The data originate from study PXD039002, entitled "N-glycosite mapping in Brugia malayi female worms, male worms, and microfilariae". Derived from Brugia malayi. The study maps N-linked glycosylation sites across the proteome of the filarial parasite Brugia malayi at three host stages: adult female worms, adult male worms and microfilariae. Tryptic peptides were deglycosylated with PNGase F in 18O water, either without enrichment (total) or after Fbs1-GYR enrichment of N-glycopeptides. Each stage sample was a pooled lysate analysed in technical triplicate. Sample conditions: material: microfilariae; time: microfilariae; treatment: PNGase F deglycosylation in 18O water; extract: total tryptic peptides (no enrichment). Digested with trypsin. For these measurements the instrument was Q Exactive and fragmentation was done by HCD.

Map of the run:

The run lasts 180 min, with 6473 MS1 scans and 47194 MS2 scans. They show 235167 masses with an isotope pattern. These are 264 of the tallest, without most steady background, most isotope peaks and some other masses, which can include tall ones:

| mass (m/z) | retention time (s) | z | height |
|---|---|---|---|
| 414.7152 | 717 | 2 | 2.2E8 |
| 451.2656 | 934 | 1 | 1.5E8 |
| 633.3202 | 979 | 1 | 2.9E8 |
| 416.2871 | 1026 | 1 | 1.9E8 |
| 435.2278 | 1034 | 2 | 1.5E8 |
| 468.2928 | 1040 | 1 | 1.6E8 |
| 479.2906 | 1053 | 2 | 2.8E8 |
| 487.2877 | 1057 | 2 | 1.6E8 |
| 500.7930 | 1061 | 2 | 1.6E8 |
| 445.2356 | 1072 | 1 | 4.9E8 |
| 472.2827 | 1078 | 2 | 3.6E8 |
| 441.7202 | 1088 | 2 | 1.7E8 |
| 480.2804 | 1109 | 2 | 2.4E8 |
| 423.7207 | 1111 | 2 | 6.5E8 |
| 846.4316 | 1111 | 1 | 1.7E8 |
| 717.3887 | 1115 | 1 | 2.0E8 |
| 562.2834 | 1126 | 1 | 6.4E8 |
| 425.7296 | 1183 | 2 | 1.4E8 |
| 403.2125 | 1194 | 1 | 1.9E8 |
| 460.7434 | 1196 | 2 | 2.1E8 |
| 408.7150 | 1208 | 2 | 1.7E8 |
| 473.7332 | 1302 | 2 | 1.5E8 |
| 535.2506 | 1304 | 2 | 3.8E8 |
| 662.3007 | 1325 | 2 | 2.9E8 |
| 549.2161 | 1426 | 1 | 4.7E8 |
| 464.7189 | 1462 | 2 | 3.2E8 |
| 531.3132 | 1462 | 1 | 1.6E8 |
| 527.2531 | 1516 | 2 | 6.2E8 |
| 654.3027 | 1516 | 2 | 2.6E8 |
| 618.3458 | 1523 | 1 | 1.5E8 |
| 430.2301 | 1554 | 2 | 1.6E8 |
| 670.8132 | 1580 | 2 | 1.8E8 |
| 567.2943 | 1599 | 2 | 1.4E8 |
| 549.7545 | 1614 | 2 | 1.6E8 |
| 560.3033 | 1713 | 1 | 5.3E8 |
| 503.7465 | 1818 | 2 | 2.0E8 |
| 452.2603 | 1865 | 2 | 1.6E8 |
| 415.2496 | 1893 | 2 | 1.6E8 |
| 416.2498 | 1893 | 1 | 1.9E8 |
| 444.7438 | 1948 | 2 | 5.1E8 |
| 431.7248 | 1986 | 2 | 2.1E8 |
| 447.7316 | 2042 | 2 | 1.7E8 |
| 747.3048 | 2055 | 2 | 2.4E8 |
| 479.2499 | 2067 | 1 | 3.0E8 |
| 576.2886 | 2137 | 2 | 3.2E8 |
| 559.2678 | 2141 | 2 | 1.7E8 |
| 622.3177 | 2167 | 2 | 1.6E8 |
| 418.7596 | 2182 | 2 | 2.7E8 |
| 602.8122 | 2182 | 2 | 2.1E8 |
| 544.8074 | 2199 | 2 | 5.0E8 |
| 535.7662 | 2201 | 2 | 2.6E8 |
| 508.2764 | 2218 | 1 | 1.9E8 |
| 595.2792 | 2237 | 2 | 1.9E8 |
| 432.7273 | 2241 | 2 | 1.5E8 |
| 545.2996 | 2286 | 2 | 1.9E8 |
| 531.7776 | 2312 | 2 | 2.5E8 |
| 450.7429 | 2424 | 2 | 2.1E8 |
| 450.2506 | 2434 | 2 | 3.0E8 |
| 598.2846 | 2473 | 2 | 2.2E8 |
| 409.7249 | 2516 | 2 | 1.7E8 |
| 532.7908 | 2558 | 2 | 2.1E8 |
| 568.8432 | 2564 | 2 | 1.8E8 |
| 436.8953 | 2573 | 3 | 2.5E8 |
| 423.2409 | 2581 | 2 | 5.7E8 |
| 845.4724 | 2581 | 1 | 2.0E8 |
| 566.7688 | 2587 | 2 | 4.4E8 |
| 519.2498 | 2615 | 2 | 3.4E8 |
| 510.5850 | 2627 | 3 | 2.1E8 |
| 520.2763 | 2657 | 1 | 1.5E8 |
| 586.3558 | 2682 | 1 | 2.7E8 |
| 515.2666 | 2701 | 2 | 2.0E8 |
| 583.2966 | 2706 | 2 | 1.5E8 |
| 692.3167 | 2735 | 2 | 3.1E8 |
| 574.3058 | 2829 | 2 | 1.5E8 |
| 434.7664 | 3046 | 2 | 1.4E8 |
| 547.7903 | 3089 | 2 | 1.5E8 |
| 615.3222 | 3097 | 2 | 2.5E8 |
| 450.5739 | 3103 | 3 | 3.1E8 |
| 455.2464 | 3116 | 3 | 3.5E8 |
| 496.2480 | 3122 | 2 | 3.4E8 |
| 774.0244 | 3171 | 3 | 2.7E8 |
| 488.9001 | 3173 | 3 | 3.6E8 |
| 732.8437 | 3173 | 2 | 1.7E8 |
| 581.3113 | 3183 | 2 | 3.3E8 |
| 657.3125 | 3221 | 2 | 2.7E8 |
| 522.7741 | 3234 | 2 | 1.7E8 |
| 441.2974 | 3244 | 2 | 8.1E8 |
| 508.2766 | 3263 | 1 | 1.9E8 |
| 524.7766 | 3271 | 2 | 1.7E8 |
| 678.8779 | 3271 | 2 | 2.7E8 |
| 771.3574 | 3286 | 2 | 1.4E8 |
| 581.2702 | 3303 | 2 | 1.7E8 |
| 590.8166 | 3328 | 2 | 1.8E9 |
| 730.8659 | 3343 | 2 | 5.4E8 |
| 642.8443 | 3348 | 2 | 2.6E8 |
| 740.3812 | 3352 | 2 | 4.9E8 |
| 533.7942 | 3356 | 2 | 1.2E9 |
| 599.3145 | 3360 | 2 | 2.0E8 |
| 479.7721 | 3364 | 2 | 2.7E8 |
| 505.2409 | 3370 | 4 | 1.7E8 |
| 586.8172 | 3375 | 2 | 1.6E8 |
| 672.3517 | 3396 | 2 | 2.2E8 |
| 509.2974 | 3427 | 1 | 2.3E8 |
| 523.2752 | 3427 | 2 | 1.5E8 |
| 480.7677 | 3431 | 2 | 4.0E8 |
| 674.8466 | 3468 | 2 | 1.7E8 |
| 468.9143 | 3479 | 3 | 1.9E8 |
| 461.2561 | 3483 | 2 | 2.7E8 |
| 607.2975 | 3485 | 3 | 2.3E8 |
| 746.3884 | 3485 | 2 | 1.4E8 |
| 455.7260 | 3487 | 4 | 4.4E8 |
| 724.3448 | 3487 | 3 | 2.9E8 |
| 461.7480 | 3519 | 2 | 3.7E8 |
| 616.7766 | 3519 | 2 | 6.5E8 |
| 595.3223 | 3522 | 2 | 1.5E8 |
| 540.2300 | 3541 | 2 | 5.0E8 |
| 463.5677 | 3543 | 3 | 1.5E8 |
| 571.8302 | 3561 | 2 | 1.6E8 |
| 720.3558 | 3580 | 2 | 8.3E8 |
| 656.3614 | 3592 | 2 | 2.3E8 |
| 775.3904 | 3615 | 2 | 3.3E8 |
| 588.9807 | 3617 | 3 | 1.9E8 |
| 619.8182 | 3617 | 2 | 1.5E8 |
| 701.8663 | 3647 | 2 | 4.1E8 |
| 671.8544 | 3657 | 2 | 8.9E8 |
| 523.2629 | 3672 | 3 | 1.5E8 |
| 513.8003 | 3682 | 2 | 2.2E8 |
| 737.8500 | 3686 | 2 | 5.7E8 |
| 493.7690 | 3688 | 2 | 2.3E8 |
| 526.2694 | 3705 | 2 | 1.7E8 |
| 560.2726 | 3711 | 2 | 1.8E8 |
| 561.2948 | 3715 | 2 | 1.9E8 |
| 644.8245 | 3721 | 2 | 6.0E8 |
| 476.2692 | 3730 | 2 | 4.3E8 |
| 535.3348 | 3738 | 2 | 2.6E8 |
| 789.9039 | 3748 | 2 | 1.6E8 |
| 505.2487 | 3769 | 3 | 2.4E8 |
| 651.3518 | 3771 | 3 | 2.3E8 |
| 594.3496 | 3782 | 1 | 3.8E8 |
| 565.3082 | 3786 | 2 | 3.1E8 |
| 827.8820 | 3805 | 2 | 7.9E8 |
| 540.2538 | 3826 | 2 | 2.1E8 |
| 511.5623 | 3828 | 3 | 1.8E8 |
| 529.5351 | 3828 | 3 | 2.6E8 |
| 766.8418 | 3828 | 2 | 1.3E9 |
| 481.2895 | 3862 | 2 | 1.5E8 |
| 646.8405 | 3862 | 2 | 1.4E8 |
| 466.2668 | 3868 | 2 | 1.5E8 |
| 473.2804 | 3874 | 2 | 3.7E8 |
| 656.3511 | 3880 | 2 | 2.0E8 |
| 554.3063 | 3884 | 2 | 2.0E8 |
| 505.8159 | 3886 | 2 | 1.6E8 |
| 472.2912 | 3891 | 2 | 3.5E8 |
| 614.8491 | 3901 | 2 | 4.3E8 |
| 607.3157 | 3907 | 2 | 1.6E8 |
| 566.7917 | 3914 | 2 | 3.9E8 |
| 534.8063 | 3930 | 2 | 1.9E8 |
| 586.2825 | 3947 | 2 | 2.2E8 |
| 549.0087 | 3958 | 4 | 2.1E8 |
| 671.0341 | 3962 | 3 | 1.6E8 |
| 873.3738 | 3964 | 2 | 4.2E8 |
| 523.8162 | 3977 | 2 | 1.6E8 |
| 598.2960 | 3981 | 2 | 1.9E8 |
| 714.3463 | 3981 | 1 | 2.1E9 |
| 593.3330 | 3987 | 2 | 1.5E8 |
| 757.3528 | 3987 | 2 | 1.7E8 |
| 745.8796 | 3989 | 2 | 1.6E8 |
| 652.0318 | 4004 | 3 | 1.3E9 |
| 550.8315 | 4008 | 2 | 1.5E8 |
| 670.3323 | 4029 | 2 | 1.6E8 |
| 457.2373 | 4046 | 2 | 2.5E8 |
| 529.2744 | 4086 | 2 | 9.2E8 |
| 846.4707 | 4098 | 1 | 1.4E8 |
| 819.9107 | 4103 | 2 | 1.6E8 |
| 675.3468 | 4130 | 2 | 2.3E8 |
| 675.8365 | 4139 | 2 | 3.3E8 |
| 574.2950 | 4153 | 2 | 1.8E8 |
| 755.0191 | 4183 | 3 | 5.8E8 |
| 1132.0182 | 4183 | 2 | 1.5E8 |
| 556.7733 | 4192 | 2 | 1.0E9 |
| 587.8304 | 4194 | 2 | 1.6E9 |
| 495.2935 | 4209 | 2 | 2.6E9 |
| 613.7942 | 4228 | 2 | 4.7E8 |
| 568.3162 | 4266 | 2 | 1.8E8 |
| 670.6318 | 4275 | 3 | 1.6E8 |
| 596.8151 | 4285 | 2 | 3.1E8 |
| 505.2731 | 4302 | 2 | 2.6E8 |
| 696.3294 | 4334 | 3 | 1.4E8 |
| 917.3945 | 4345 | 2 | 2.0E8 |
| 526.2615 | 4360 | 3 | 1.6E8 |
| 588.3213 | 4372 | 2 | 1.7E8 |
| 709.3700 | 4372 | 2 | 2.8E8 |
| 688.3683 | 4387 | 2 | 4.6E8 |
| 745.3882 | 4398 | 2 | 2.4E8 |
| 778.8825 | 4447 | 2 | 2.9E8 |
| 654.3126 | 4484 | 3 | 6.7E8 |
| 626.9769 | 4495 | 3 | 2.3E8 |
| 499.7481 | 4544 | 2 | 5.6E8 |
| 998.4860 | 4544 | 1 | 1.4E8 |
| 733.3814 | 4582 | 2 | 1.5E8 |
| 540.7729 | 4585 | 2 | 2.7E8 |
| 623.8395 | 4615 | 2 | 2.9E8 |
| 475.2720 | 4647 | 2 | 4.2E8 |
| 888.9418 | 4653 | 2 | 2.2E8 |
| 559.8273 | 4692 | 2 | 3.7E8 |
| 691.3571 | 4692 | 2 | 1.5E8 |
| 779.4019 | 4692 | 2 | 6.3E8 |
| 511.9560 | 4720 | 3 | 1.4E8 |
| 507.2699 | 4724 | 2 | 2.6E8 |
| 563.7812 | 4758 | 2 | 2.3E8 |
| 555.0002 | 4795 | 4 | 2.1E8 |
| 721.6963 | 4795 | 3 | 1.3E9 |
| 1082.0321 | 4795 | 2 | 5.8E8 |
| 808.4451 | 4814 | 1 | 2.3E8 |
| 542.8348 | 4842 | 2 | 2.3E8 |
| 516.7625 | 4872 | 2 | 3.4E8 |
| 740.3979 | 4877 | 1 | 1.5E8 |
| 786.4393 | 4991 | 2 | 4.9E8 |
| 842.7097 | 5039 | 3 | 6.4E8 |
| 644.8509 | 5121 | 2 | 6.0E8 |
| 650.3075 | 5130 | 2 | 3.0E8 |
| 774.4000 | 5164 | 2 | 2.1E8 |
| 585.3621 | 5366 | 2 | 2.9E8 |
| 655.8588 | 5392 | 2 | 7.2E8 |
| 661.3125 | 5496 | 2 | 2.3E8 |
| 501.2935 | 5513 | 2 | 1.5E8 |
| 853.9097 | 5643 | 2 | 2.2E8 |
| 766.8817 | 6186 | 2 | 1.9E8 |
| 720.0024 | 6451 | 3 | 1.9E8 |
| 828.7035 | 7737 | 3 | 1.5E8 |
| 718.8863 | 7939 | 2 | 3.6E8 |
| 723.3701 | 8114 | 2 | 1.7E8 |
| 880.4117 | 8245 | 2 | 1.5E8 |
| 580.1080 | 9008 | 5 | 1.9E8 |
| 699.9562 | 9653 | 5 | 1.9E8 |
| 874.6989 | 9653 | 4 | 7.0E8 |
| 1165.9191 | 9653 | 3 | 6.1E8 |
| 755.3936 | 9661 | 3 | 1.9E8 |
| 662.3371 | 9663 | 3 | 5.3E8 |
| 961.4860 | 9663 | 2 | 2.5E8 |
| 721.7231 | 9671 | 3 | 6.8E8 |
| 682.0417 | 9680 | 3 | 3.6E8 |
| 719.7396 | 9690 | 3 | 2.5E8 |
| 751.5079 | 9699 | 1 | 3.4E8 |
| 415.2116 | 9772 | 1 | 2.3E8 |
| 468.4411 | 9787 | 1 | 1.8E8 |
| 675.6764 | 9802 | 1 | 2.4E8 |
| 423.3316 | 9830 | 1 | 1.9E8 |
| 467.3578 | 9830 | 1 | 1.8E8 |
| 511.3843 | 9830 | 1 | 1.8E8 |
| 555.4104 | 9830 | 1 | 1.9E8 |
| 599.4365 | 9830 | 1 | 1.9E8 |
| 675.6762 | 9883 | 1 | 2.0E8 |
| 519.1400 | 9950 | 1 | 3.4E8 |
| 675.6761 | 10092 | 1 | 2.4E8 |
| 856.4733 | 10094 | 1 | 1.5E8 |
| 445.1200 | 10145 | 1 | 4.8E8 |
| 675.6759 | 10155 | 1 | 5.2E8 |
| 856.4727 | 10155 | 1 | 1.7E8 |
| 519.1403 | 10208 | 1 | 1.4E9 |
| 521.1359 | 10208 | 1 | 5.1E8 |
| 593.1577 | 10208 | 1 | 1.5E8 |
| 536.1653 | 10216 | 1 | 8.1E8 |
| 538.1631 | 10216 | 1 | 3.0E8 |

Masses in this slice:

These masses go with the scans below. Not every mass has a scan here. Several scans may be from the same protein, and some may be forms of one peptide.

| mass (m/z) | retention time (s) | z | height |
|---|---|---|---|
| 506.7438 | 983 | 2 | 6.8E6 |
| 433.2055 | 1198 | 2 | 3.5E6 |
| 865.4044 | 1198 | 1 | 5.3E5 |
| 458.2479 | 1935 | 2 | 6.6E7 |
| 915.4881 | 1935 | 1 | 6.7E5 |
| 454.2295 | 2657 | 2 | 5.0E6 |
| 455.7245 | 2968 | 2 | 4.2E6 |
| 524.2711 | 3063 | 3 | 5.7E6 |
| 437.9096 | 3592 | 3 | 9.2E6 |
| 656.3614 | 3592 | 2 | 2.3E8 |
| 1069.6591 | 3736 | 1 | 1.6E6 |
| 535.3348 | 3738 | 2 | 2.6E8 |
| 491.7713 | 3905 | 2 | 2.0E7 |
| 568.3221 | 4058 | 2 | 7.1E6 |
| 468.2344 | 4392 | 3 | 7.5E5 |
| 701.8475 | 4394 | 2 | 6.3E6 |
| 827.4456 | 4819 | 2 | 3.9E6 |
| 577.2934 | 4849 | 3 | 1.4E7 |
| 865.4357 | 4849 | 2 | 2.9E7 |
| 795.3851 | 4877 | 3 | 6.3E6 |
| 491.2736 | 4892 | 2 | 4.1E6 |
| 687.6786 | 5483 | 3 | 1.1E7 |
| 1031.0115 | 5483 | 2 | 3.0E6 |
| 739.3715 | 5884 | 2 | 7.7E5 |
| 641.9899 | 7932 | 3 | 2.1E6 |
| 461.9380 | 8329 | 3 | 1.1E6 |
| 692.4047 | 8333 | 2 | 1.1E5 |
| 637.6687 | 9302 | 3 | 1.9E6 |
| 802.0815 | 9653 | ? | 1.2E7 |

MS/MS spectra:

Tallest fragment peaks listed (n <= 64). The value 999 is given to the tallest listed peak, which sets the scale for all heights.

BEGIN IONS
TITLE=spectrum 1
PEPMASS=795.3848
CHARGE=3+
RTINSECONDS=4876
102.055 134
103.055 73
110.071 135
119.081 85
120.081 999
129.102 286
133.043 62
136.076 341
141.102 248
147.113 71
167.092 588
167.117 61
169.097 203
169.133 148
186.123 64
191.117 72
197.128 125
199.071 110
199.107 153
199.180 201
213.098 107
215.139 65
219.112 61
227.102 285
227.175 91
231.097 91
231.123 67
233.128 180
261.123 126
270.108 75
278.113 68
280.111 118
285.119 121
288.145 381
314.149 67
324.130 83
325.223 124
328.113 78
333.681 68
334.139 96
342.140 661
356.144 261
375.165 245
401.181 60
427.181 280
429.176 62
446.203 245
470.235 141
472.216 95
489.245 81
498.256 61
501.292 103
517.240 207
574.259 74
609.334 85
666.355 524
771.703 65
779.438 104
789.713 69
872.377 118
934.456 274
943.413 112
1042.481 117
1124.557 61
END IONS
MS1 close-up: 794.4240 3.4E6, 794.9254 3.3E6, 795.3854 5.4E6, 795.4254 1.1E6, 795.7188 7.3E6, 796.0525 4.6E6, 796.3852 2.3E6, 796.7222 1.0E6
Peptide matches:
- APYNAPEEAVFADTEIPVKH(cam)E [likely, 70%]
Fragment assignments: 342.140 y2, 470.235 y3, 666.355 y5, 333.681 y5++, 779.438 y6, 1124.557 y9, 934.456 y16++, 771.703 y20+++, 169.097 b2, 446.203 b4, 517.240 b5, 872.377 b8, 943.413 b9, 1042.481 b10, 324.130 y2-H2O, 314.149 b3-H2O, 429.176 b4-NH3, 141.102 a2, 489.245 a5, 789.713 prec-NH3+++, 169.133 int PV-CO, 191.117 int FA-CO, 197.128 int PV, 199.107 int PE-CO, 219.112 int FA, 227.102 int PE, 231.097 int TE, 233.128 int PY-CO, 261.123 int PY, 278.113 int YN, 325.223 int PVK, 334.139 int FAD, 356.144 int PEE, 375.165 int PYN, 427.181 int APEE, 102.055 immonium E, 110.071 immonium H, 120.081 immonium F, 136.076 immonium Y

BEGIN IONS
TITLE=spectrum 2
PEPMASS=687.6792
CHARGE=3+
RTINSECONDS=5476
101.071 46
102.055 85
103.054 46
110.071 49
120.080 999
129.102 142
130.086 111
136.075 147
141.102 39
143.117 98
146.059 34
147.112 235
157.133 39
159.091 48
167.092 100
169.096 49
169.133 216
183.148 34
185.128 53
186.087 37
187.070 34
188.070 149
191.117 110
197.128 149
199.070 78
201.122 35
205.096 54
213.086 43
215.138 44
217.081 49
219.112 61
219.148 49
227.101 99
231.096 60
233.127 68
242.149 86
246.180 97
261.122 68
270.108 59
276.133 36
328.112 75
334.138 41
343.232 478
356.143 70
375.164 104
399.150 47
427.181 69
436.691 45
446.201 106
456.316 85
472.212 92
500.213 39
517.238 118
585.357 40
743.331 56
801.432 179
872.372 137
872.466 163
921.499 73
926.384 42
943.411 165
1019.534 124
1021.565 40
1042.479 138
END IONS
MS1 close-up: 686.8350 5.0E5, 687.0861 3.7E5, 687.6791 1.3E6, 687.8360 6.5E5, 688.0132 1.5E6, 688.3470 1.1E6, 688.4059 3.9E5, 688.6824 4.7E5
Peptide matches:
- APYNAPEEAVFADTEIPVK [confident, 99%]
Fragment assignments: 147.112 y1, 246.180 y2, 343.232 y3, 456.316 y4, 585.357 y5, 801.432 y7, 872.466 y8, 1019.534 y9, 169.096 b2, 446.201 b4, 517.238 b5, 743.331 b7, 872.372 b8, 943.411 b9, 1042.479 b10, 129.102 y1-H2O, 130.086 y1-NH3, 500.213 b5-NH3, 926.384 b9-NH3, 141.102 a2, 169.133 int PV-CO, 186.087 int NA, 187.070 int AD, 191.117 int FA-CO, 197.128 int PV, 199.070 int DT-H2O, 213.086 int TE-H2O, 217.081 int DT, 219.112 int FA, 227.101 int PE, 231.096 int TE, 233.127 int PY-CO, 261.122 int PY, 334.138 int FAD, 356.143 int PEE, 375.164 int PYN, 427.181 int APEE, 102.055 immonium E, 120.080 immonium F, 136.075 immonium Y

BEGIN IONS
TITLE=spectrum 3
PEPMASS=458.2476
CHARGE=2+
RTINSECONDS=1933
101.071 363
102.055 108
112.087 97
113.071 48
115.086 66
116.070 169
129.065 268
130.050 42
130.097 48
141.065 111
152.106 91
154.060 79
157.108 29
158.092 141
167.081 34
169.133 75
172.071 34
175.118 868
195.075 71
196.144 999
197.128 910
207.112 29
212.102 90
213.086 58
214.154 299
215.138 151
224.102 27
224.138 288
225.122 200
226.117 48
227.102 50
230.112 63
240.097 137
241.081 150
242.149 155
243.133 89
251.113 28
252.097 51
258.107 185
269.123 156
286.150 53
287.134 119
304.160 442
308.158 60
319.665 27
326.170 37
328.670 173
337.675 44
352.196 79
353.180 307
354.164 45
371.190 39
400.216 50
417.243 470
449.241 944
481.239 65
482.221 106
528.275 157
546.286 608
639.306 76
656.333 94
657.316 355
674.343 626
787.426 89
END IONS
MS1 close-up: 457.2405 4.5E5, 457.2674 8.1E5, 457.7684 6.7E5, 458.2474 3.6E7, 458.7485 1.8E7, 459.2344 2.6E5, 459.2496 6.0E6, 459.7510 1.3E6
Peptide matches:
- QLQEIER [confident, 99%]
Fragment assignments: 175.118 y1, 304.160 y2, 417.243 y3, 546.286 y4, 674.343 y5, 337.675 y5++, 787.426 y6, 242.149 b2, 157.108 y1-H2O, 158.092 y1-NH3, 286.150 y2-H2O, 287.134 y2-NH3, 400.216 y3-NH3, 528.275 y4-H2O, 656.333 y5-H2O, 657.316 y5-NH3, 328.670 y5-H2O++, 224.138 b2-H2O, 225.122 b2-NH3, 352.196 b3-H2O, 353.180 b3-NH3, 481.239 b4-H2O, 482.221 b4-NH3, 101.071 a1, 214.154 a2, 449.241 prec-H2O++, 215.138 int EI-CO, 230.112 int QE-CO, 240.097 int QE-H2O, 243.133 int EI, 258.107 int QE, 371.190 int LQE, 102.055 immonium E, 112.087 immonium R-NH3

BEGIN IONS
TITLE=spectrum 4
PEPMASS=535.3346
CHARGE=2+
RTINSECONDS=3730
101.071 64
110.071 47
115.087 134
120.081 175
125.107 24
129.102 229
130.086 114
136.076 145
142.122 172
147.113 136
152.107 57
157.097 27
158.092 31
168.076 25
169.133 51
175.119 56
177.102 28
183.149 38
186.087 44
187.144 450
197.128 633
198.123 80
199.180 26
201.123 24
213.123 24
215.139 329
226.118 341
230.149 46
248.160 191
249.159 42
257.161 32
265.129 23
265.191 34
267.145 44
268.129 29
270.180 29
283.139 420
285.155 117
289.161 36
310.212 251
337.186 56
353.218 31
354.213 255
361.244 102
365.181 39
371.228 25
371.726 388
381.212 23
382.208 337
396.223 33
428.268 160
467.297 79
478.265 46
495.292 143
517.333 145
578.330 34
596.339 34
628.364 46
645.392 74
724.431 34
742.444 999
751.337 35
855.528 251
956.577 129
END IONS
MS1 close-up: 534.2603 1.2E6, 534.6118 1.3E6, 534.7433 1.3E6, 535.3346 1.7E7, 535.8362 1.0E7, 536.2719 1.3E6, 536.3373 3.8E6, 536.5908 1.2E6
Peptide matches:
- ITLPQGVITK [confident, 99%]
Fragment assignments: 147.113 y1, 248.160 y2, 361.244 y3, 517.333 y5, 645.392 y6, 742.444 y7, 371.726 y7++, 855.528 y8, 428.268 y8++, 956.577 y9, 215.139 b2, 129.102 y1-H2O, 130.086 y1-NH3, 230.149 y2-H2O, 628.364 y6-NH3, 724.431 y7-H2O, 197.128 b2-H2O, 310.212 b3-H2O, 187.144 a2, 157.097 int GV, 158.092 int QG-CO, 186.087 int QG, 198.123 int PQ-CO, 226.118 int PQ, 270.180 int GVI, 283.139 int PQG, 285.155 int QGV, 371.228 int GVIT, 382.208 int PQGV, 396.223 int LPQG, 495.292 int PQGVI, 596.339 int PQGVIT, 101.071 immonium Q

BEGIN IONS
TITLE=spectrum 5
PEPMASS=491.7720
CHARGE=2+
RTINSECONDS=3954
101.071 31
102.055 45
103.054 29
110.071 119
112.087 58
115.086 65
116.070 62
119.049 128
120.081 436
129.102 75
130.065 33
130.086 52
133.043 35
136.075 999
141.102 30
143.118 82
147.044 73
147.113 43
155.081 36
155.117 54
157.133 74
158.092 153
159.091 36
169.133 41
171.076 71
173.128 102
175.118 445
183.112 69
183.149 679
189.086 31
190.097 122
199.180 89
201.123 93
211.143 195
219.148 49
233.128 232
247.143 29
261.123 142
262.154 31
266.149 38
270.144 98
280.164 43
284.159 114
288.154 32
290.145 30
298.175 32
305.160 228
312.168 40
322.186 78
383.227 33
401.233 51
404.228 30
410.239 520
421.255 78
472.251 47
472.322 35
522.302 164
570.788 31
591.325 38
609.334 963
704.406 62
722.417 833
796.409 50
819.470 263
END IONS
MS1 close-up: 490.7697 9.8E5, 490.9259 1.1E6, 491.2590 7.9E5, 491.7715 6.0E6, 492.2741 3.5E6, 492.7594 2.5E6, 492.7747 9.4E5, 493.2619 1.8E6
Peptide matches:
- YPLSTVFR [confident, 99%]
Fragment assignments: 175.118 y1, 322.186 y2, 421.255 y3, 522.302 y4, 609.334 y5, 722.417 y6, 819.470 y7, 410.239 y7++, 261.123 b2, 158.092 y1-NH3, 305.160 y2-NH3, 404.228 y3-NH3, 591.325 y5-H2O, 704.406 y6-H2O, 401.233 y7-H2O++, 233.128 a2, 171.076 int ST-H2O, 173.128 int LS-CO, 183.112 int LS-H2O, 183.149 int PL-CO, 189.086 int ST, 201.123 int LS, 211.143 int PL, 219.148 int VF-CO, 247.143 int VF, 270.144 int STV-H2O, 280.164 int PLS-H2O, 288.154 int STV, 298.175 int PLS, 112.087 immonium R-NH3, 120.081 immonium F, 136.075 immonium Y

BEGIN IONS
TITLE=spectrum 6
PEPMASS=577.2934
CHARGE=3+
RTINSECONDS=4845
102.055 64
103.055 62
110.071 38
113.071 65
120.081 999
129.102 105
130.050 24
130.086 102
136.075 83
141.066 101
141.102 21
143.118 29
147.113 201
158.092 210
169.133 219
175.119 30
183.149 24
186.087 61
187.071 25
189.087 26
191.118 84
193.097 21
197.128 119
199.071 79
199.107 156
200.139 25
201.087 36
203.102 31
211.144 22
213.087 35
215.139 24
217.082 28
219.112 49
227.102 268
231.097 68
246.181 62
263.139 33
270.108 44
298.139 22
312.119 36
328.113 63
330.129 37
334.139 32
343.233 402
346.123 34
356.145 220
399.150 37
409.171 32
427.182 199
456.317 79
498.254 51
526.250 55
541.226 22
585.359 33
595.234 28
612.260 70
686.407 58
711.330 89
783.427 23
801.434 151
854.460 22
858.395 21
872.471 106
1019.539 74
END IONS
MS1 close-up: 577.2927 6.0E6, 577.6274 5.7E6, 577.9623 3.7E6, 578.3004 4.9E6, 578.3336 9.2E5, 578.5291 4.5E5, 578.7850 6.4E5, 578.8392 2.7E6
Relative to scan 2, the neutral mass is about 331.16 Da lighter. Recurring here: that scan's y1, y2, y3, y4, y5, y7, y8 and y9. Shifted by that mass: that scan's b5 to 186.087 (b2 here), b8 to 541.226 (b5 here), b9 to 612.260 (b6 here), b10 to 711.330 (b7 here).
Peptide matches:
- NAPEEAVFADTEIPVK [confident, 99%]
Fragment assignments: 147.113 y1, 246.181 y2, 343.233 y3, 456.317 y4, 585.359 y5, 686.407 y6, 801.434 y7, 872.471 y8, 1019.539 y9, 186.087 b2, 541.226 b5, 612.260 b6, 711.330 b7, 858.395 b8, 129.102 y1-H2O, 130.086 y1-NH3, 783.427 y7-H2O, 854.460 y8-H2O, 595.234 b6-NH3, 158.092 a2, 169.133 int PV-CO, 183.149 int IP-CO, 187.071 int AD, 189.087 int DT-CO, 191.118 int FA-CO, 197.128 int PV, 199.071 int DT-H2O, 199.107 int PE-CO, 201.087 int EA, 203.102 int TE-CO, 211.144 int IP, 213.087 int TE-H2O, 217.082 int DT, 219.112 int FA, 227.102 int PE, 231.097 int TE, 298.139 int APE, 312.119 int EEA-H2O, 328.113 int DTE-H2O, 330.129 int EEA, 334.139 int FAD, 346.123 int DTE, 356.145 int PEE, 427.182 int APEE, 526.250 int PEEAV, 102.055 immonium E, 120.081 immonium F

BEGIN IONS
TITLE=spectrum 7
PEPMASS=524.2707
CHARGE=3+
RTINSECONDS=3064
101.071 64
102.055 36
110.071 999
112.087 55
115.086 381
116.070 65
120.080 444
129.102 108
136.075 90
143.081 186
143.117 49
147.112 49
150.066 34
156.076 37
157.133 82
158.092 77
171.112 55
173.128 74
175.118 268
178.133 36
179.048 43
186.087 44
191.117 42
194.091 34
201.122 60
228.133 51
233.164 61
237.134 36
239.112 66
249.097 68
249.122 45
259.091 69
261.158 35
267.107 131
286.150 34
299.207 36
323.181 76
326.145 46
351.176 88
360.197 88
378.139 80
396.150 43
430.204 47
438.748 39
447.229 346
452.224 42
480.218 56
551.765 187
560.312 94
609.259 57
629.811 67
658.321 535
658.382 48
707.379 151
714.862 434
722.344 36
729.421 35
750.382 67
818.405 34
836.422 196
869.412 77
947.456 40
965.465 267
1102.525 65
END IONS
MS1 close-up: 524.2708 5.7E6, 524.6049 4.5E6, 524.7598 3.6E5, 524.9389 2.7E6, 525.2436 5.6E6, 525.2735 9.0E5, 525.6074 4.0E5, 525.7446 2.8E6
Peptide matches:
- AAIGGVHEEFISGQR [confident, 99%]
Fragment assignments: 175.118 y1, 360.197 y3, 447.229 y4, 560.312 y5, 707.379 y6, 836.422 y7, 965.465 y8, 1102.525 y9, 551.765 y9++, 629.811 y11++, 658.321 y12++, 714.862 y13++, 750.382 y14++, 143.081 b2, 158.092 y1-NH3, 286.150 y2-NH3, 430.204 y4-NH3, 818.405 y7-H2O, 947.456 y8-H2O, 115.086 a2, 143.117 int IG-CO, 171.112 int IG, 173.128 int IS-CO, 186.087 int GQ, 201.122 int IS, 228.133 int IGG, 233.164 int FI-CO, 237.134 int VH, 239.112 int HE-CO, 249.097 int HE-H2O, 259.091 int EE, 261.158 int FI, 267.107 int HE, 351.176 int GGVH, 378.139 int HEE-H2O, 396.150 int HEE, 101.071 immonium Q, 102.055 immonium E, 110.071 immonium H, 112.087 immonium R-NH3, 120.080 immonium F

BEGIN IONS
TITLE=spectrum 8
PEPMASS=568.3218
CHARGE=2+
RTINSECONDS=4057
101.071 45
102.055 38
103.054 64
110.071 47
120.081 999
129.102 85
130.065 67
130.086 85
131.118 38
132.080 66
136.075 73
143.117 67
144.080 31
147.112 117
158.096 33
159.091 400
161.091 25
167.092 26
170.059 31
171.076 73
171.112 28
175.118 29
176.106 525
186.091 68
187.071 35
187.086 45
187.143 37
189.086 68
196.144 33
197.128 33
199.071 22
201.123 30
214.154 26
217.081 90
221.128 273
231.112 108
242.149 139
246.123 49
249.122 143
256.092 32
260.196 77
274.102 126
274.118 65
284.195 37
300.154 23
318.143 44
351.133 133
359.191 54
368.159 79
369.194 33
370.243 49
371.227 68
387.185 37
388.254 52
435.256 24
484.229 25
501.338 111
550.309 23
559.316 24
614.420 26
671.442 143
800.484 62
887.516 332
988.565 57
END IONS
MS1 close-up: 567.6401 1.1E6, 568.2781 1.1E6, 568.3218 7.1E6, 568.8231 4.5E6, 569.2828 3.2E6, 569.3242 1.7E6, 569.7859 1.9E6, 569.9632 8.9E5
Peptide matches:
- FTSEGILQIK [confident, 99%]
Fragment assignments: 147.112 y1, 260.196 y2, 388.254 y3, 501.338 y4, 614.420 y5, 671.442 y6, 800.484 y7, 887.516 y8, 988.565 y9, 249.122 b2, 129.102 y1-H2O, 130.086 y1-NH3, 370.243 y3-H2O, 371.227 y3-NH3, 435.256 y8-H2O++, 231.112 b2-H2O, 318.143 b3-H2O, 221.128 a2, 559.316 prec-H2O++, 143.117 int GI-CO, 161.091 int TS-CO, 171.076 int TS-H2O, 171.112 int GI, 187.071 int EG, 189.086 int TS, 199.071 int SE-H2O, 214.154 int LQ-CO, 217.081 int SE, 242.149 int LQ, 256.092 int SEG-H2O, 274.102 int SEG, 284.195 int GIL, 300.154 int EGI, 387.185 int SEGI, 101.071 immonium Q, 102.055 immonium E, 120.081 immonium F

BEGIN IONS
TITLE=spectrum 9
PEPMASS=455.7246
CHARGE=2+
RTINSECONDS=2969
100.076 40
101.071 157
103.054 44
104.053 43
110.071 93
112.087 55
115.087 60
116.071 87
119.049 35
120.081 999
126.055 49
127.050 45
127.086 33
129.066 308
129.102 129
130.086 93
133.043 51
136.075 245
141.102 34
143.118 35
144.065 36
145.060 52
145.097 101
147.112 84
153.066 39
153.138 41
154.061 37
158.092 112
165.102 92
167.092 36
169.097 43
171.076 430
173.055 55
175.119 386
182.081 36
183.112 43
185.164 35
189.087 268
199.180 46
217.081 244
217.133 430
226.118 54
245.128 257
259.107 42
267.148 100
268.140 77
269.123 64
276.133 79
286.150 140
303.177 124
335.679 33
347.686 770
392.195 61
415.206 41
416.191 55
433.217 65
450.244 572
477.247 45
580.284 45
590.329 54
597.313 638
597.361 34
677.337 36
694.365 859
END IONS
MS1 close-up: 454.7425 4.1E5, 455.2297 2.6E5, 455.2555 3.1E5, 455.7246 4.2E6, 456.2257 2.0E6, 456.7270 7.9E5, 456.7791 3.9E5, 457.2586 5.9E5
Peptide matches:
- TDPFFQR [confident, 99%]
Fragment assignments: 175.119 y1, 303.177 y2, 450.244 y3, 597.313 y4, 694.365 y5, 347.686 y5++, 217.081 b2, 158.092 y1-NH3, 286.150 y2-NH3, 433.217 y3-NH3, 580.284 y4-NH3, 677.337 y5-NH3, 189.087 a2, 217.133 int PF-CO, 245.128 int PF, 276.133 int FQ, 392.195 int PFF, 101.071 immonium Q, 112.087 immonium R-NH3, 120.081 immonium F

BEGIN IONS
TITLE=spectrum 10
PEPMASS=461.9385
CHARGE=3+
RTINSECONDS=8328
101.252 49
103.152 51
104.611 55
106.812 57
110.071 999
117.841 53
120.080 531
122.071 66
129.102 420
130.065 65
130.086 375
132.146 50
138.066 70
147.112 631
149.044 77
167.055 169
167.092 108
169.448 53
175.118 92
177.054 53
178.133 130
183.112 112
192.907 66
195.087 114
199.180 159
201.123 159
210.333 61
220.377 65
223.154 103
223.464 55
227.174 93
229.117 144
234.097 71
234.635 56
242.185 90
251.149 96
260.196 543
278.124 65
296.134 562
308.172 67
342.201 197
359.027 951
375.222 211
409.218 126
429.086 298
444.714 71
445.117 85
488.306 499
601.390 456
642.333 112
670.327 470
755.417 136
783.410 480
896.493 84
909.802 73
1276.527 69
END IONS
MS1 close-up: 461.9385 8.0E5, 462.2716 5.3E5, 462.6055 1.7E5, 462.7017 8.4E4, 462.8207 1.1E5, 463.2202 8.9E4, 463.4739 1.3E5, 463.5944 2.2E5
Peptide matches:
- TGHLFGGLILDIK [confident, 99%]
Fragment assignments: 147.112 y1, 260.196 y2, 375.222 y3, 488.306 y4, 601.390 y5, 296.134 b3, 409.218 b4, 670.327 b7, 783.410 b8, 896.493 b9, 129.102 y1-H2O, 130.086 y1-NH3, 242.185 y2-H2O, 278.124 b3-H2O, 642.333 a7, 755.417 a8, 167.092 int GH-CO, 195.087 int GH, 199.180 int LI-CO, 201.123 int LD-CO, 223.154 int HL-CO, 227.174 int LI, 229.117 int LD, 251.149 int HL, 308.172 int GHL, 342.201 int ILD, 110.071 immonium H, 120.080 immonium F

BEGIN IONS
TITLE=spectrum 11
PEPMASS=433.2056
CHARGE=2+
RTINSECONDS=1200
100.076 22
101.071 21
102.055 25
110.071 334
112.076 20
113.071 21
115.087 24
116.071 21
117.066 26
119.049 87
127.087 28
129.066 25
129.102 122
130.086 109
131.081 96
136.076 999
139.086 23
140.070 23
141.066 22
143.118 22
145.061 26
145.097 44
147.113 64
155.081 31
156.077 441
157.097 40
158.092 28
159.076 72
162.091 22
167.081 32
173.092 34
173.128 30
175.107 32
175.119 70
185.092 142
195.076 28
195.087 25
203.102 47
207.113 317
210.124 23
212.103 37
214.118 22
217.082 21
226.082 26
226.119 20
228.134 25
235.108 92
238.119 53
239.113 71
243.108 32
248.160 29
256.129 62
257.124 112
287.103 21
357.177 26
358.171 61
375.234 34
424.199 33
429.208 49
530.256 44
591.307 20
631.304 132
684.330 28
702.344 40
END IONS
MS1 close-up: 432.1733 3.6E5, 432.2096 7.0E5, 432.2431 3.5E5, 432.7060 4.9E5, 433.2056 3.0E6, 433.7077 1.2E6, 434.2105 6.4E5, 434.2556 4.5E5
Peptide matches:
- YATTATTH [confident, 99%]
Fragment assignments: 156.077 y1, 257.124 y2, 358.171 y3, 429.208 y4, 530.256 y5, 631.304 y6, 702.344 y7, 235.108 b2, 239.113 y2-H2O, 684.330 y7-H2O, 207.113 a2, 424.199 prec-H2O++, 145.097 int AT-CO, 155.081 int AT-H2O, 173.092 int AT, 175.107 int TT-CO, 185.092 int TT-H2O, 203.102 int TT, 110.071 immonium H, 136.076 immonium Y

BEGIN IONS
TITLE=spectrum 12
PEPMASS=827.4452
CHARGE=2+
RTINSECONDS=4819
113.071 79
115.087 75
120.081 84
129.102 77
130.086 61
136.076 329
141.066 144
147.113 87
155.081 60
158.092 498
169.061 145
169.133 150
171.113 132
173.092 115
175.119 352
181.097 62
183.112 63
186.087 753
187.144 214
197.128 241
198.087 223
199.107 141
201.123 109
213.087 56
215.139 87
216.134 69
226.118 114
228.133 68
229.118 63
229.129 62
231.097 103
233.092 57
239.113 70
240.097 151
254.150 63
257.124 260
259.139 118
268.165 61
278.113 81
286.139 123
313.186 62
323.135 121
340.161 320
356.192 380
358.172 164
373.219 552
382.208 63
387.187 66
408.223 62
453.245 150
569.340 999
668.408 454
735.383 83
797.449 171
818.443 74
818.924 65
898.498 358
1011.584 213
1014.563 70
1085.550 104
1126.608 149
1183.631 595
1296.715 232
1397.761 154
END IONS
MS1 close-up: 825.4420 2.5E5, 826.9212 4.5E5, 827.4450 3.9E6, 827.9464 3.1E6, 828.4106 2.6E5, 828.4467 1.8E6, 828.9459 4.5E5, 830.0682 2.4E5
Peptide matches:
- NAATLGDLTEVPVPTR [confident, 99%]
Fragment assignments: 175.119 y1, 373.219 y3, 569.340 y5, 668.408 y6, 797.449 y7, 898.498 y8, 1011.584 y9, 1126.608 y10, 1183.631 y11, 1296.715 y12, 1397.761 y13, 186.087 b2, 257.124 b3, 358.172 b4, 1085.550 b11, 259.139 y2-NH3, 356.192 y3-NH3, 169.061 b2-NH3, 239.113 b3-H2O, 240.097 b3-NH3, 340.161 b4-H2O, 453.245 b5-H2O, 158.092 a2, 229.129 a3, 818.443 prec-H2O++, 818.924 prec-NH3++, 155.081 int AT-H2O, 169.133 int VP-CO, 171.113 int LG, 173.092 int AT, 181.097 int PT-H2O, 187.144 int TL-CO, 197.128 int VP, 199.107 int PT, 201.123 int DL-CO, 213.087 int TE-H2O, 215.139 int TL, 229.118 int DL, 231.097 int TE, 286.139 int LGD, 387.187 int TLGD

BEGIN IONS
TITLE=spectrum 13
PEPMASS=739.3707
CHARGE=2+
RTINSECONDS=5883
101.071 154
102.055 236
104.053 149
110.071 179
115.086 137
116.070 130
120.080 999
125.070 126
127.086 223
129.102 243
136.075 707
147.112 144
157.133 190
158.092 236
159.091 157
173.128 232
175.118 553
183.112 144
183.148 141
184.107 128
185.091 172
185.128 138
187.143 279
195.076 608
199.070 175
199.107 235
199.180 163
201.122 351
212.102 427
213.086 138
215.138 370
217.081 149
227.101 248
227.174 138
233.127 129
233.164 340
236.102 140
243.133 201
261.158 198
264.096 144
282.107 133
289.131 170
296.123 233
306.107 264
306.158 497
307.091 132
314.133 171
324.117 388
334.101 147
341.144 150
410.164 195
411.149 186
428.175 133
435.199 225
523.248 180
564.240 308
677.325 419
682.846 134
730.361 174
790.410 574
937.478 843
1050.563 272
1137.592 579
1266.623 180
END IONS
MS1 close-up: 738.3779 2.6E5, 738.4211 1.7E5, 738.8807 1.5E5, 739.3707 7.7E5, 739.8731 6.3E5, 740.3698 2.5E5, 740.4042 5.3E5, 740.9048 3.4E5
Peptide matches:
- NPESLFLLEEMR [confident, 99%]
Fragment assignments: 175.118 y1, 306.158 y2, 435.199 y3, 564.240 y4, 677.325 y5, 790.410 y6, 937.478 y7, 1050.563 y8, 1137.592 y9, 1266.623 y10, 212.102 b2, 341.144 b3, 428.175 b4, 158.092 y1-NH3, 289.131 y2-NH3, 195.076 b2-NH3, 324.117 b3-NH3, 410.164 b4-H2O, 411.149 b4-NH3, 523.248 b5-H2O, 184.107 a2, 730.361 prec-H2O++, 173.128 int SL-CO, 183.112 int SL-H2O, 199.070 int ES-H2O, 199.107 int PE-CO, 199.180 int LL-CO, 201.122 int SL, 215.138 int LE-CO, 217.081 int ES, 227.101 int PE, 227.174 int LL, 233.164 int LF-CO, 243.133 int LE, 261.158 int LF, 296.123 int PES-H2O, 314.133 int PES, 102.055 immonium E, 104.053 immonium M, 120.080 immonium F

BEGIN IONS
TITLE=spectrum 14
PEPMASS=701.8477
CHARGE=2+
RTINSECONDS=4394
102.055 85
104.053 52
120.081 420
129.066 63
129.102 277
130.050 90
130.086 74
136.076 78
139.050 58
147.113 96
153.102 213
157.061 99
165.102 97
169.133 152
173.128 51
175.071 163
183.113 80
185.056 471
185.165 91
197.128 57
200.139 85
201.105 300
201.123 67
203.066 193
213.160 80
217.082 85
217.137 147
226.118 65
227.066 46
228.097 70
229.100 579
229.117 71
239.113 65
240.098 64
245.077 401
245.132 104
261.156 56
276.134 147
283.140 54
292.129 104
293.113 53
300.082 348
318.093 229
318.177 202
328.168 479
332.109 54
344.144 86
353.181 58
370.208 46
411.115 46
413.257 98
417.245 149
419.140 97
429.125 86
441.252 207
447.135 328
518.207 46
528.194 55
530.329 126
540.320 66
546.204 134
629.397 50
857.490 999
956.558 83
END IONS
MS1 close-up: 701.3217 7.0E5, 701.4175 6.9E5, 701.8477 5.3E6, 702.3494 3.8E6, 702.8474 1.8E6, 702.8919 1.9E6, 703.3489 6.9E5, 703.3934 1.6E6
Peptide matches:
- DSDEVPMVLVGNK [probable, 90%]
- DSEDVPMVLVGNK [unlikely, 10%]
More than one sequence is compatible with the scan.
Fragment assignments for the first candidate: 147.113 y1, 261.156 y2, 318.177 y3, 417.245 y4, 530.329 y5, 629.397 y6, 857.490 y8, 956.558 y9, 203.066 b2, 318.093 b3, 447.135 b4, 546.204 b5, 129.102 y1-H2O, 130.086 y1-NH3, 185.056 b2-H2O, 300.082 b3-H2O, 429.125 b4-H2O, 528.194 b5-H2O, 175.071 a2, 419.140 a4, 518.207 a5, 169.133 int VP-CO, 185.165 int VL-CO, 197.128 int VP, 201.105 int PM-CO, 201.123 int EV-CO, 213.160 int VL, 217.082 int DE-CO, 227.066 int DE-H2O, 229.100 int PM, 229.117 int EV, 245.077 int DE, 328.168 int VPM, 332.109 int SDE, 344.144 int DEV, 441.252 int PMVL, 540.320 int PMVLV, 102.055 immonium E, 104.053 immonium M

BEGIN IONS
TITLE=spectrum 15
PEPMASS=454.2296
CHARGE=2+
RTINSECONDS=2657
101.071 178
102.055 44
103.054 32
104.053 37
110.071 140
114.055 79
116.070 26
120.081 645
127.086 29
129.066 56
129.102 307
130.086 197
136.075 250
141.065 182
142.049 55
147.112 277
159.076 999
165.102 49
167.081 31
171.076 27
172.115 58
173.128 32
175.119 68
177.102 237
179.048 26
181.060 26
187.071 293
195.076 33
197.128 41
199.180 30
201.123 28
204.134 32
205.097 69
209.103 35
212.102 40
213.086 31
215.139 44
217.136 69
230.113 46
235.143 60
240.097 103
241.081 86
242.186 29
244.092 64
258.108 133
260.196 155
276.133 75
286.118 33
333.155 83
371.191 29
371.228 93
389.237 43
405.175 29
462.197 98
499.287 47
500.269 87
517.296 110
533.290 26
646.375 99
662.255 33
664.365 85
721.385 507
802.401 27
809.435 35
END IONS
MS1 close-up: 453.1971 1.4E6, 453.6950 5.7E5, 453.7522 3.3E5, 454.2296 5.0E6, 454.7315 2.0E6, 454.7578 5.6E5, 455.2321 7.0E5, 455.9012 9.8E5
Peptide matches:
- DAGFQELK [confident, 99%]
Fragment assignments: 147.112 y1, 260.196 y2, 389.237 y3, 517.296 y4, 664.365 y5, 721.385 y6, 187.071 b2, 244.092 b3, 129.102 y1-H2O, 130.086 y1-NH3, 242.186 y2-H2O, 371.228 y3-H2O, 499.287 y4-H2O, 500.269 y4-NH3, 159.076 a2, 129.066 int AG, 177.102 int GF-CO, 205.097 int GF, 230.113 int QE-CO, 240.097 int QE-H2O, 258.108 int QE, 276.133 int FQ, 333.155 int GFQ, 371.191 int QEL, 405.175 int FQE, 462.197 int GFQE, 101.071 immonium Q, 102.055 immonium E, 120.081 immonium F

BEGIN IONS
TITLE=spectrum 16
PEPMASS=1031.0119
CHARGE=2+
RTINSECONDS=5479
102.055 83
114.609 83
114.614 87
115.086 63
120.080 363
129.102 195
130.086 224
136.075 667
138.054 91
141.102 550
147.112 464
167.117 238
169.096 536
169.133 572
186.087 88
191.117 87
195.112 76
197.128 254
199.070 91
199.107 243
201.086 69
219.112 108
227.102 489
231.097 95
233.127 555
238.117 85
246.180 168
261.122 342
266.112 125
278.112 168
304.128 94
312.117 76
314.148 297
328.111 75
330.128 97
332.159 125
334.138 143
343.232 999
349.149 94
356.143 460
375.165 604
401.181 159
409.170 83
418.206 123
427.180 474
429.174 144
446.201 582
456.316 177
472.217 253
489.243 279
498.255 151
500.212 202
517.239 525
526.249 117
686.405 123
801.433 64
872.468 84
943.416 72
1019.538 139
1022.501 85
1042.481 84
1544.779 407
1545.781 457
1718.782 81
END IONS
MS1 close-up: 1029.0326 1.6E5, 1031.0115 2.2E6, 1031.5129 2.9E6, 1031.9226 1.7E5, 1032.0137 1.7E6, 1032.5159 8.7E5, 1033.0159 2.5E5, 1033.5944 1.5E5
Same neutral mass as scan 2, in a different charge state and at about the same time. Recurring here: scan 2's b10, y1, y2, y3, y4, y7, y8 and y9.
Peptide matches:
- APYNAPEEAVFADTEIPVK [confident, 99%]
Fragment assignments: 147.112 y1, 246.180 y2, 343.232 y3, 456.316 y4, 686.405 y6, 801.433 y7, 872.468 y8, 1019.538 y9, 1544.779 y14, 169.096 b2, 332.159 b3, 446.201 b4, 517.239 b5, 943.416 b9, 1042.481 b10, 1718.782 b16, 129.102 y1-H2O, 130.086 y1-NH3, 314.148 b3-H2O, 429.174 b4-NH3, 500.212 b5-NH3, 141.102 a2, 418.206 a4, 489.243 a5, 1022.501 prec-NH3++, 169.133 int PV-CO, 186.087 int NA, 191.117 int FA-CO, 197.128 int PV, 199.107 int PE-CO, 201.086 int EA, 219.112 int FA, 227.102 int PE, 231.097 int TE, 233.127 int PY-CO, 261.122 int PY, 278.112 int YN, 312.117 int EEA-H2O, 330.128 int EEA, 334.138 int FAD, 349.149 int YNA, 356.143 int PEE, 375.165 int PYN, 427.180 int APEE, 526.249 int PEEAV, 102.055 immonium E, 120.080 immonium F, 136.075 immonium Y, 1545.781 y14 13C

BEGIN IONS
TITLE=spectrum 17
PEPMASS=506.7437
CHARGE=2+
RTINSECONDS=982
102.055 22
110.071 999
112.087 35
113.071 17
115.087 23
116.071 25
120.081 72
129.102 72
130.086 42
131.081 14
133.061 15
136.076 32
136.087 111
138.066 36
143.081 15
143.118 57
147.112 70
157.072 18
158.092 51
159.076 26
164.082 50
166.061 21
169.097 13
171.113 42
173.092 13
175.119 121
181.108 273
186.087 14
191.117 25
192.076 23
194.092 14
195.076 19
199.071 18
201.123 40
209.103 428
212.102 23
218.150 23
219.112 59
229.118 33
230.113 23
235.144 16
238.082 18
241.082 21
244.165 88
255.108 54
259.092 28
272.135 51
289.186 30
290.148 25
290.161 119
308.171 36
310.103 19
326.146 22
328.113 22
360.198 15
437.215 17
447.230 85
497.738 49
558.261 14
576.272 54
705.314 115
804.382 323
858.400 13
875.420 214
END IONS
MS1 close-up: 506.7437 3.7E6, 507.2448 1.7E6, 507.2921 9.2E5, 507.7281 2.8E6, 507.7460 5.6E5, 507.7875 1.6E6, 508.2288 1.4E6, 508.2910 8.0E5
Peptide matches:
- HAVEESANR [confident, 99%]
Fragment assignments: 175.119 y1, 360.198 y3, 447.230 y4, 576.272 y5, 705.314 y6, 804.382 y7, 875.420 y8, 209.103 b2, 308.171 b3, 437.215 b4, 219.112 b4++, 158.092 y1-NH3, 272.135 y2-NH3, 558.261 y5-H2O, 858.400 y8-NH3, 290.161 b3-H2O, 181.108 a2, 497.738 prec-H2O++, 131.081 int SA-CO, 143.118 int AV-CO, 159.076 int SA, 171.113 int AV, 186.087 int AN, 201.123 int VE-CO, 229.118 int VE, 241.082 int EE-H2O, 259.092 int EE, 102.055 immonium E, 110.071 immonium H, 112.087 immonium R-NH3

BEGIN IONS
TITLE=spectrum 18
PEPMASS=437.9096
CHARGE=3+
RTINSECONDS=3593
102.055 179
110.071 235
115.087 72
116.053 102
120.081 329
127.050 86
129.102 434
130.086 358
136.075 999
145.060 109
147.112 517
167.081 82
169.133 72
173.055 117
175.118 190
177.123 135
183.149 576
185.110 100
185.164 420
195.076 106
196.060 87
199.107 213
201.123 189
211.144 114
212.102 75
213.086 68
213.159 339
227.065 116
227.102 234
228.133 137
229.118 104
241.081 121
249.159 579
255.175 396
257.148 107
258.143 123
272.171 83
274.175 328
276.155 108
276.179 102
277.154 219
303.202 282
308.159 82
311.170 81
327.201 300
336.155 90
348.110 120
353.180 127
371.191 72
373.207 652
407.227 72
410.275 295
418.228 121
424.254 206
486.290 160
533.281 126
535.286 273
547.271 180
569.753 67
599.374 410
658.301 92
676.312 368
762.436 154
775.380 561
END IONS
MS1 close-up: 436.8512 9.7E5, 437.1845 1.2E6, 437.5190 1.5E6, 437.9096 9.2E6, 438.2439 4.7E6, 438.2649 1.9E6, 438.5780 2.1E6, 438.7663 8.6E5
Peptide matches:
- VLNPIVEEDGVK [confident, 99%]
Fragment assignments: 147.112 y1, 303.202 y3, 418.228 y4, 547.271 y5, 676.312 y6, 775.380 y7, 213.159 b2, 327.201 b3, 424.254 b4, 129.102 y1-H2O, 130.086 y1-NH3, 658.301 y6-H2O, 407.227 b4-NH3, 185.164 a2, 102.055 immonium E

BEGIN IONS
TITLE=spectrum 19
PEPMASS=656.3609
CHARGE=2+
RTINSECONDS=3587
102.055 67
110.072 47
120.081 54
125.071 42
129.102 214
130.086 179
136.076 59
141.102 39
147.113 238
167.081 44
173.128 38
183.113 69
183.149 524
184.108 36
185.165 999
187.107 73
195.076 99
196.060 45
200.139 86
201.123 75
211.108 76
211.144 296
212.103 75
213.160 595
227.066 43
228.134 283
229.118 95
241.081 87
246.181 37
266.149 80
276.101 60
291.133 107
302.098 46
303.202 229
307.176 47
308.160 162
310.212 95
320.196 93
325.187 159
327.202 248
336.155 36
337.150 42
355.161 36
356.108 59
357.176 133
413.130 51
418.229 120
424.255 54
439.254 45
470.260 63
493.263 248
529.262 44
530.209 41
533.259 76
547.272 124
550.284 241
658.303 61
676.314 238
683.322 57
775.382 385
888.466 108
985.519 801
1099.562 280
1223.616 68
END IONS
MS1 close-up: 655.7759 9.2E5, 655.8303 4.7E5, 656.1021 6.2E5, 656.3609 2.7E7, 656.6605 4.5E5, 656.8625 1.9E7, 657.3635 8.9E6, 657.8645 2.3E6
The same neutral mass as scan 18, in a different charge state and at about the same time. The peaks in common include that scan's b3, b4, y1, y3, y4, y5, y6 and y7.
Peptide matches:
- VLNPIVEEDGVK [confident, 99%]
Fragment assignments: 147.113 y1, 246.181 y2, 303.202 y3, 418.229 y4, 547.272 y5, 676.314 y6, 775.382 y7, 888.466 y8, 985.519 y9, 493.263 y9++, 1099.562 y10, 550.284 y10++, 213.160 b2, 327.202 b3, 424.255 b4, 129.102 y1-H2O, 130.086 y1-NH3, 529.262 y5-H2O, 658.303 y6-H2O, 185.165 a2, 183.149 int PI-CO, 184.108 int NP-CO, 200.139 int LN-CO, 201.123 int VE-CO, 211.108 int VE-H2O, 211.144 int PI, 212.103 int NP, 228.134 int LN, 229.118 int VE, 302.098 int EDG, 310.212 int PIV, 325.187 int LNP, 439.254 int PIVE, 683.322 int PIVEED, 102.055 immonium E

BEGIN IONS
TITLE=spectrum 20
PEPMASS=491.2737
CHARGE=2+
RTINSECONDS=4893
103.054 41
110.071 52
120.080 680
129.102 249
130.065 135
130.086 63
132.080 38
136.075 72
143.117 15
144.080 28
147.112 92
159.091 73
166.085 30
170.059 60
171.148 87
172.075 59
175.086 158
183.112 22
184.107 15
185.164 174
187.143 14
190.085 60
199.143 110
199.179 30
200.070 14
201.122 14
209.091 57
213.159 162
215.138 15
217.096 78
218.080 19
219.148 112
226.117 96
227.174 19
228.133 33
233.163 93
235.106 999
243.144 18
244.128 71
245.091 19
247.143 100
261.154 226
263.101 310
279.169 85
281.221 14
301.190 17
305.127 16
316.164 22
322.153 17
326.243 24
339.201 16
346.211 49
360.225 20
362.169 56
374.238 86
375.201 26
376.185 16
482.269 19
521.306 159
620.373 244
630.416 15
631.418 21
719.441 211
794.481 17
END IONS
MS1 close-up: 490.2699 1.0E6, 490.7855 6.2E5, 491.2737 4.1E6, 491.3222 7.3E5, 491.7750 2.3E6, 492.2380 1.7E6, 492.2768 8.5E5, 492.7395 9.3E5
Peptide matches:
- DFVVFLNK [confident, 99%]
Fragment assignments: 147.112 y1, 261.154 y2, 374.238 y3, 521.306 y4, 620.373 y5, 719.441 y6, 360.225 y6++, 263.101 b2, 362.169 b3, 129.102 y1-H2O, 130.086 y1-NH3, 243.144 y2-H2O, 244.128 y2-NH3, 245.091 b2-H2O, 235.106 a2, 482.269 prec-H2O++, 171.148 int VV-CO, 199.143 int VV, 219.148 int FV-CO, 228.133 int LN, 247.143 int FV, 346.211 int FVV, 375.201 int FLN, 120.080 immonium F

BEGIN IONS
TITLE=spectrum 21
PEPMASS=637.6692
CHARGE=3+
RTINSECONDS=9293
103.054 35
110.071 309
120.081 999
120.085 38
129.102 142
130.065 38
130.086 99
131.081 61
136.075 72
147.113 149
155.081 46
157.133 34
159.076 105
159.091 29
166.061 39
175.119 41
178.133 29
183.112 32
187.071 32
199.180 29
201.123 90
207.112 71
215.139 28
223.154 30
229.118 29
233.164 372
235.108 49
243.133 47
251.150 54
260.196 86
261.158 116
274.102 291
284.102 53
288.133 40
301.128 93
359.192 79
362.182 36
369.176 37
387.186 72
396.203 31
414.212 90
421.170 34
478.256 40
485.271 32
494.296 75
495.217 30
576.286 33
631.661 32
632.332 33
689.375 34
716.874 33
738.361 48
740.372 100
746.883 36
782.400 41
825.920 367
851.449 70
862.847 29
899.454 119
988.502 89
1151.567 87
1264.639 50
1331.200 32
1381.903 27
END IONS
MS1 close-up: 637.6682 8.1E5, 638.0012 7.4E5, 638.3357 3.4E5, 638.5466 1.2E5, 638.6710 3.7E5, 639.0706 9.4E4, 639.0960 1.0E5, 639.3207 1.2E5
Peptide matches:
- IFSADIIYHLEDSFLK [confident, 99%]
Fragment assignments: 147.113 y1, 260.196 y2, 494.296 y4, 738.361 y6, 851.449 y7, 988.502 y8, 1151.567 y9, 576.286 y9++, 1264.639 y10, 689.375 y11++, 746.883 y12++, 782.400 y13++, 825.920 y14++, 899.454 y15++, 261.158 b2, 129.102 y1-H2O, 130.086 y1-NH3, 233.164 a2, 631.661 prec-H2O+++, 131.081 int SA-CO, 159.076 int SA, 187.071 int AD, 201.123 int DI-CO, 207.112 int FS-CO, 215.139 int LE-CO, 223.154 int HL-CO, 229.118 int DI, 235.108 int FS, 243.133 int LE, 251.150 int HL, 274.102 int SAD, 301.128 int YH, 387.186 int SADI, 414.212 int IYH, 421.170 int FSAD, 495.217 int HLED, 110.071 immonium H, 120.081 immonium F, 136.075 immonium Y

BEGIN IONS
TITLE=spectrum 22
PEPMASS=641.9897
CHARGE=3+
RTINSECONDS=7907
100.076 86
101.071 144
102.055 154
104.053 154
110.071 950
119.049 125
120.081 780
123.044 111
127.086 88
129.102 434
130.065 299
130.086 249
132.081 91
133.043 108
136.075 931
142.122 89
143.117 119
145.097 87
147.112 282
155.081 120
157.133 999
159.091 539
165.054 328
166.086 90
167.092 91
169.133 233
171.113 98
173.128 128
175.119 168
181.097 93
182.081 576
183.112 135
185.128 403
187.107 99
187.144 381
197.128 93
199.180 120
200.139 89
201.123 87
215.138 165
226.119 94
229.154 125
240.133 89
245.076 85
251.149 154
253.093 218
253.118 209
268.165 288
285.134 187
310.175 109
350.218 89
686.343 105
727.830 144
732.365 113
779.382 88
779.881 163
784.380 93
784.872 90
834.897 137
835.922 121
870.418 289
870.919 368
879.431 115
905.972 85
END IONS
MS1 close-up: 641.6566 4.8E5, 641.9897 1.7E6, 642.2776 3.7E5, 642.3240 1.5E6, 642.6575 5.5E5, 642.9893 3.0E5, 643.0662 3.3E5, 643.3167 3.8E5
Peptide matches:
- AIATLMSDEIFHDVAYK [confident, 99%]
Fragment assignments: 147.112 y1, 310.175 y2, 732.365 y6, 879.431 y7, 727.830 y12++, 784.380 y13++, 834.897 y14++, 870.418 y15++, 185.128 b2, 129.102 y1-H2O, 130.086 y1-NH3, 157.133 a2, 143.117 int VA-CO, 171.113 int VA, 187.144 int TL-CO, 197.128 int TL-H2O, 215.138 int TL, 245.076 int DE, 253.093 int HD, 285.134 int FH, 102.055 immonium E, 104.053 immonium M, 110.071 immonium H, 120.081 immonium F, 136.075 immonium Y, 870.919 y15++ 13C

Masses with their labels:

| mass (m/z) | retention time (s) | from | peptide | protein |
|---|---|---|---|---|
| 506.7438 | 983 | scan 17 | HAVEESANR | bma-dnpp-1 |
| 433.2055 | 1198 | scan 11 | YATTATTH | bma-dnpp-1 |
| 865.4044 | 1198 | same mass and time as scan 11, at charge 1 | YATTATTH | bma-dnpp-1 |
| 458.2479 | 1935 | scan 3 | QLQEIER | Bm8701 (A0A0H5S1Y9) |
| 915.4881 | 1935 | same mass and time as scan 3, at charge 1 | QLQEIER | Bm8701 (A0A0H5S1Y9) |
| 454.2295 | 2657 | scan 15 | DAGFQELK | bma-dnpp-1 |
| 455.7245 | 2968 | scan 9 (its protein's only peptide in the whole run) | TDPFFQR | bma-lpd-9 (rests on one peptide) |
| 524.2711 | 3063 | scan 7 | AAIGGVHEEFISGQR | bma-dnpp-1 |
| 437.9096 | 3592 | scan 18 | VLNPIVEEDGVK | Bm8701 (A0A0H5S1Y9) |
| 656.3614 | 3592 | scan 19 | VLNPIVEEDGVK | Bm8701 (A0A0H5S1Y9) |
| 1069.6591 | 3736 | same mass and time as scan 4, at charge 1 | ITLPQGVITK | Bm8701 (A0A0H5S1Y9) |
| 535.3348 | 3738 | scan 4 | ITLPQGVITK | Bm8701 (A0A0H5S1Y9) |
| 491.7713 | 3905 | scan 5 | YPLSTVFR | Bm8701 (A0A0H5S1Y9) |
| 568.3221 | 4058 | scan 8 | FTSEGILQIK | Bm8701 (A0A0H5S1Y9) |
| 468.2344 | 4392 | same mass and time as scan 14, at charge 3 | DSDEVPMVLVGNK | bma-let-60 |
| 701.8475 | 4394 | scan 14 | DSDEVPMVLVGNK | bma-let-60 |
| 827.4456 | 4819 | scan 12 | NAATLGDLTEVPVPTR | Bma-abts-1 |
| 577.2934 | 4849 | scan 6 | NAPEEAVFADTEIPVK | Bm8701 (A0A0H5S1Y9) |
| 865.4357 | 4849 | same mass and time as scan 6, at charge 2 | NAPEEAVFADTEIPVK | Bm8701 (A0A0H5S1Y9) |
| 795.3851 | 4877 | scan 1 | APYNAPEEAVFADTEIPVKH(cam)E (uncertain) | Bm8701 (A0A0H5S1Y9), if the peptide is right |
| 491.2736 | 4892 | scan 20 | DFVVFLNK | bma-dnpp-1 |
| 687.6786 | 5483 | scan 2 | APYNAPEEAVFADTEIPVK | Bm8701 (A0A0H5S1Y9) |
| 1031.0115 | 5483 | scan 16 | APYNAPEEAVFADTEIPVK | Bm8701 (A0A0H5S1Y9) |
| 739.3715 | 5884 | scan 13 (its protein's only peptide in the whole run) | NPESLFLLEEMR | Bma-hum-1 (rests on one peptide) |
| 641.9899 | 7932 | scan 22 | AIATLMSDEIFHDVAYK | Bma-abts-1 |
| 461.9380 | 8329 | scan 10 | TGHLFGGLILDIK | Bma-abts-1 |
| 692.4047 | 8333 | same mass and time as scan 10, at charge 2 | TGHLFGGLILDIK | Bma-abts-1 |
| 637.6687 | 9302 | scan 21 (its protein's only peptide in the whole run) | IFSADIIYHLEDSFLK | Bma-iffb-1 (rests on one peptide) |
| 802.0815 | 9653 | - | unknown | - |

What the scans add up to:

- Scans 2, 3, 4, 5, 6, 8, 16, 18 and 19: 7 peptides of Bm8701 (Bm8701, A0A0H5S1Y9). These scans cover residues 35-42, 47-53, 86-97, 143-152 and 158-186 of its 188 residues. Scan 1 may belong here too.
- Scans 7, 11, 15, 17 and 20: 5 peptides of Aspartyl aminopeptidase (bma-dnpp-1, A0A0J9XTG1). These scans cover residues 19-26, 32-40, 43-50, 251-265 and 383-390 of its 475 residues.
- Scans 10, 12 and 22: 3 peptides of Anion exchange protein (Bma-abts-1, A0A4E9FGV2). These scans cover residues 354-369, 390-406 and 483-495 of its 1190 residues.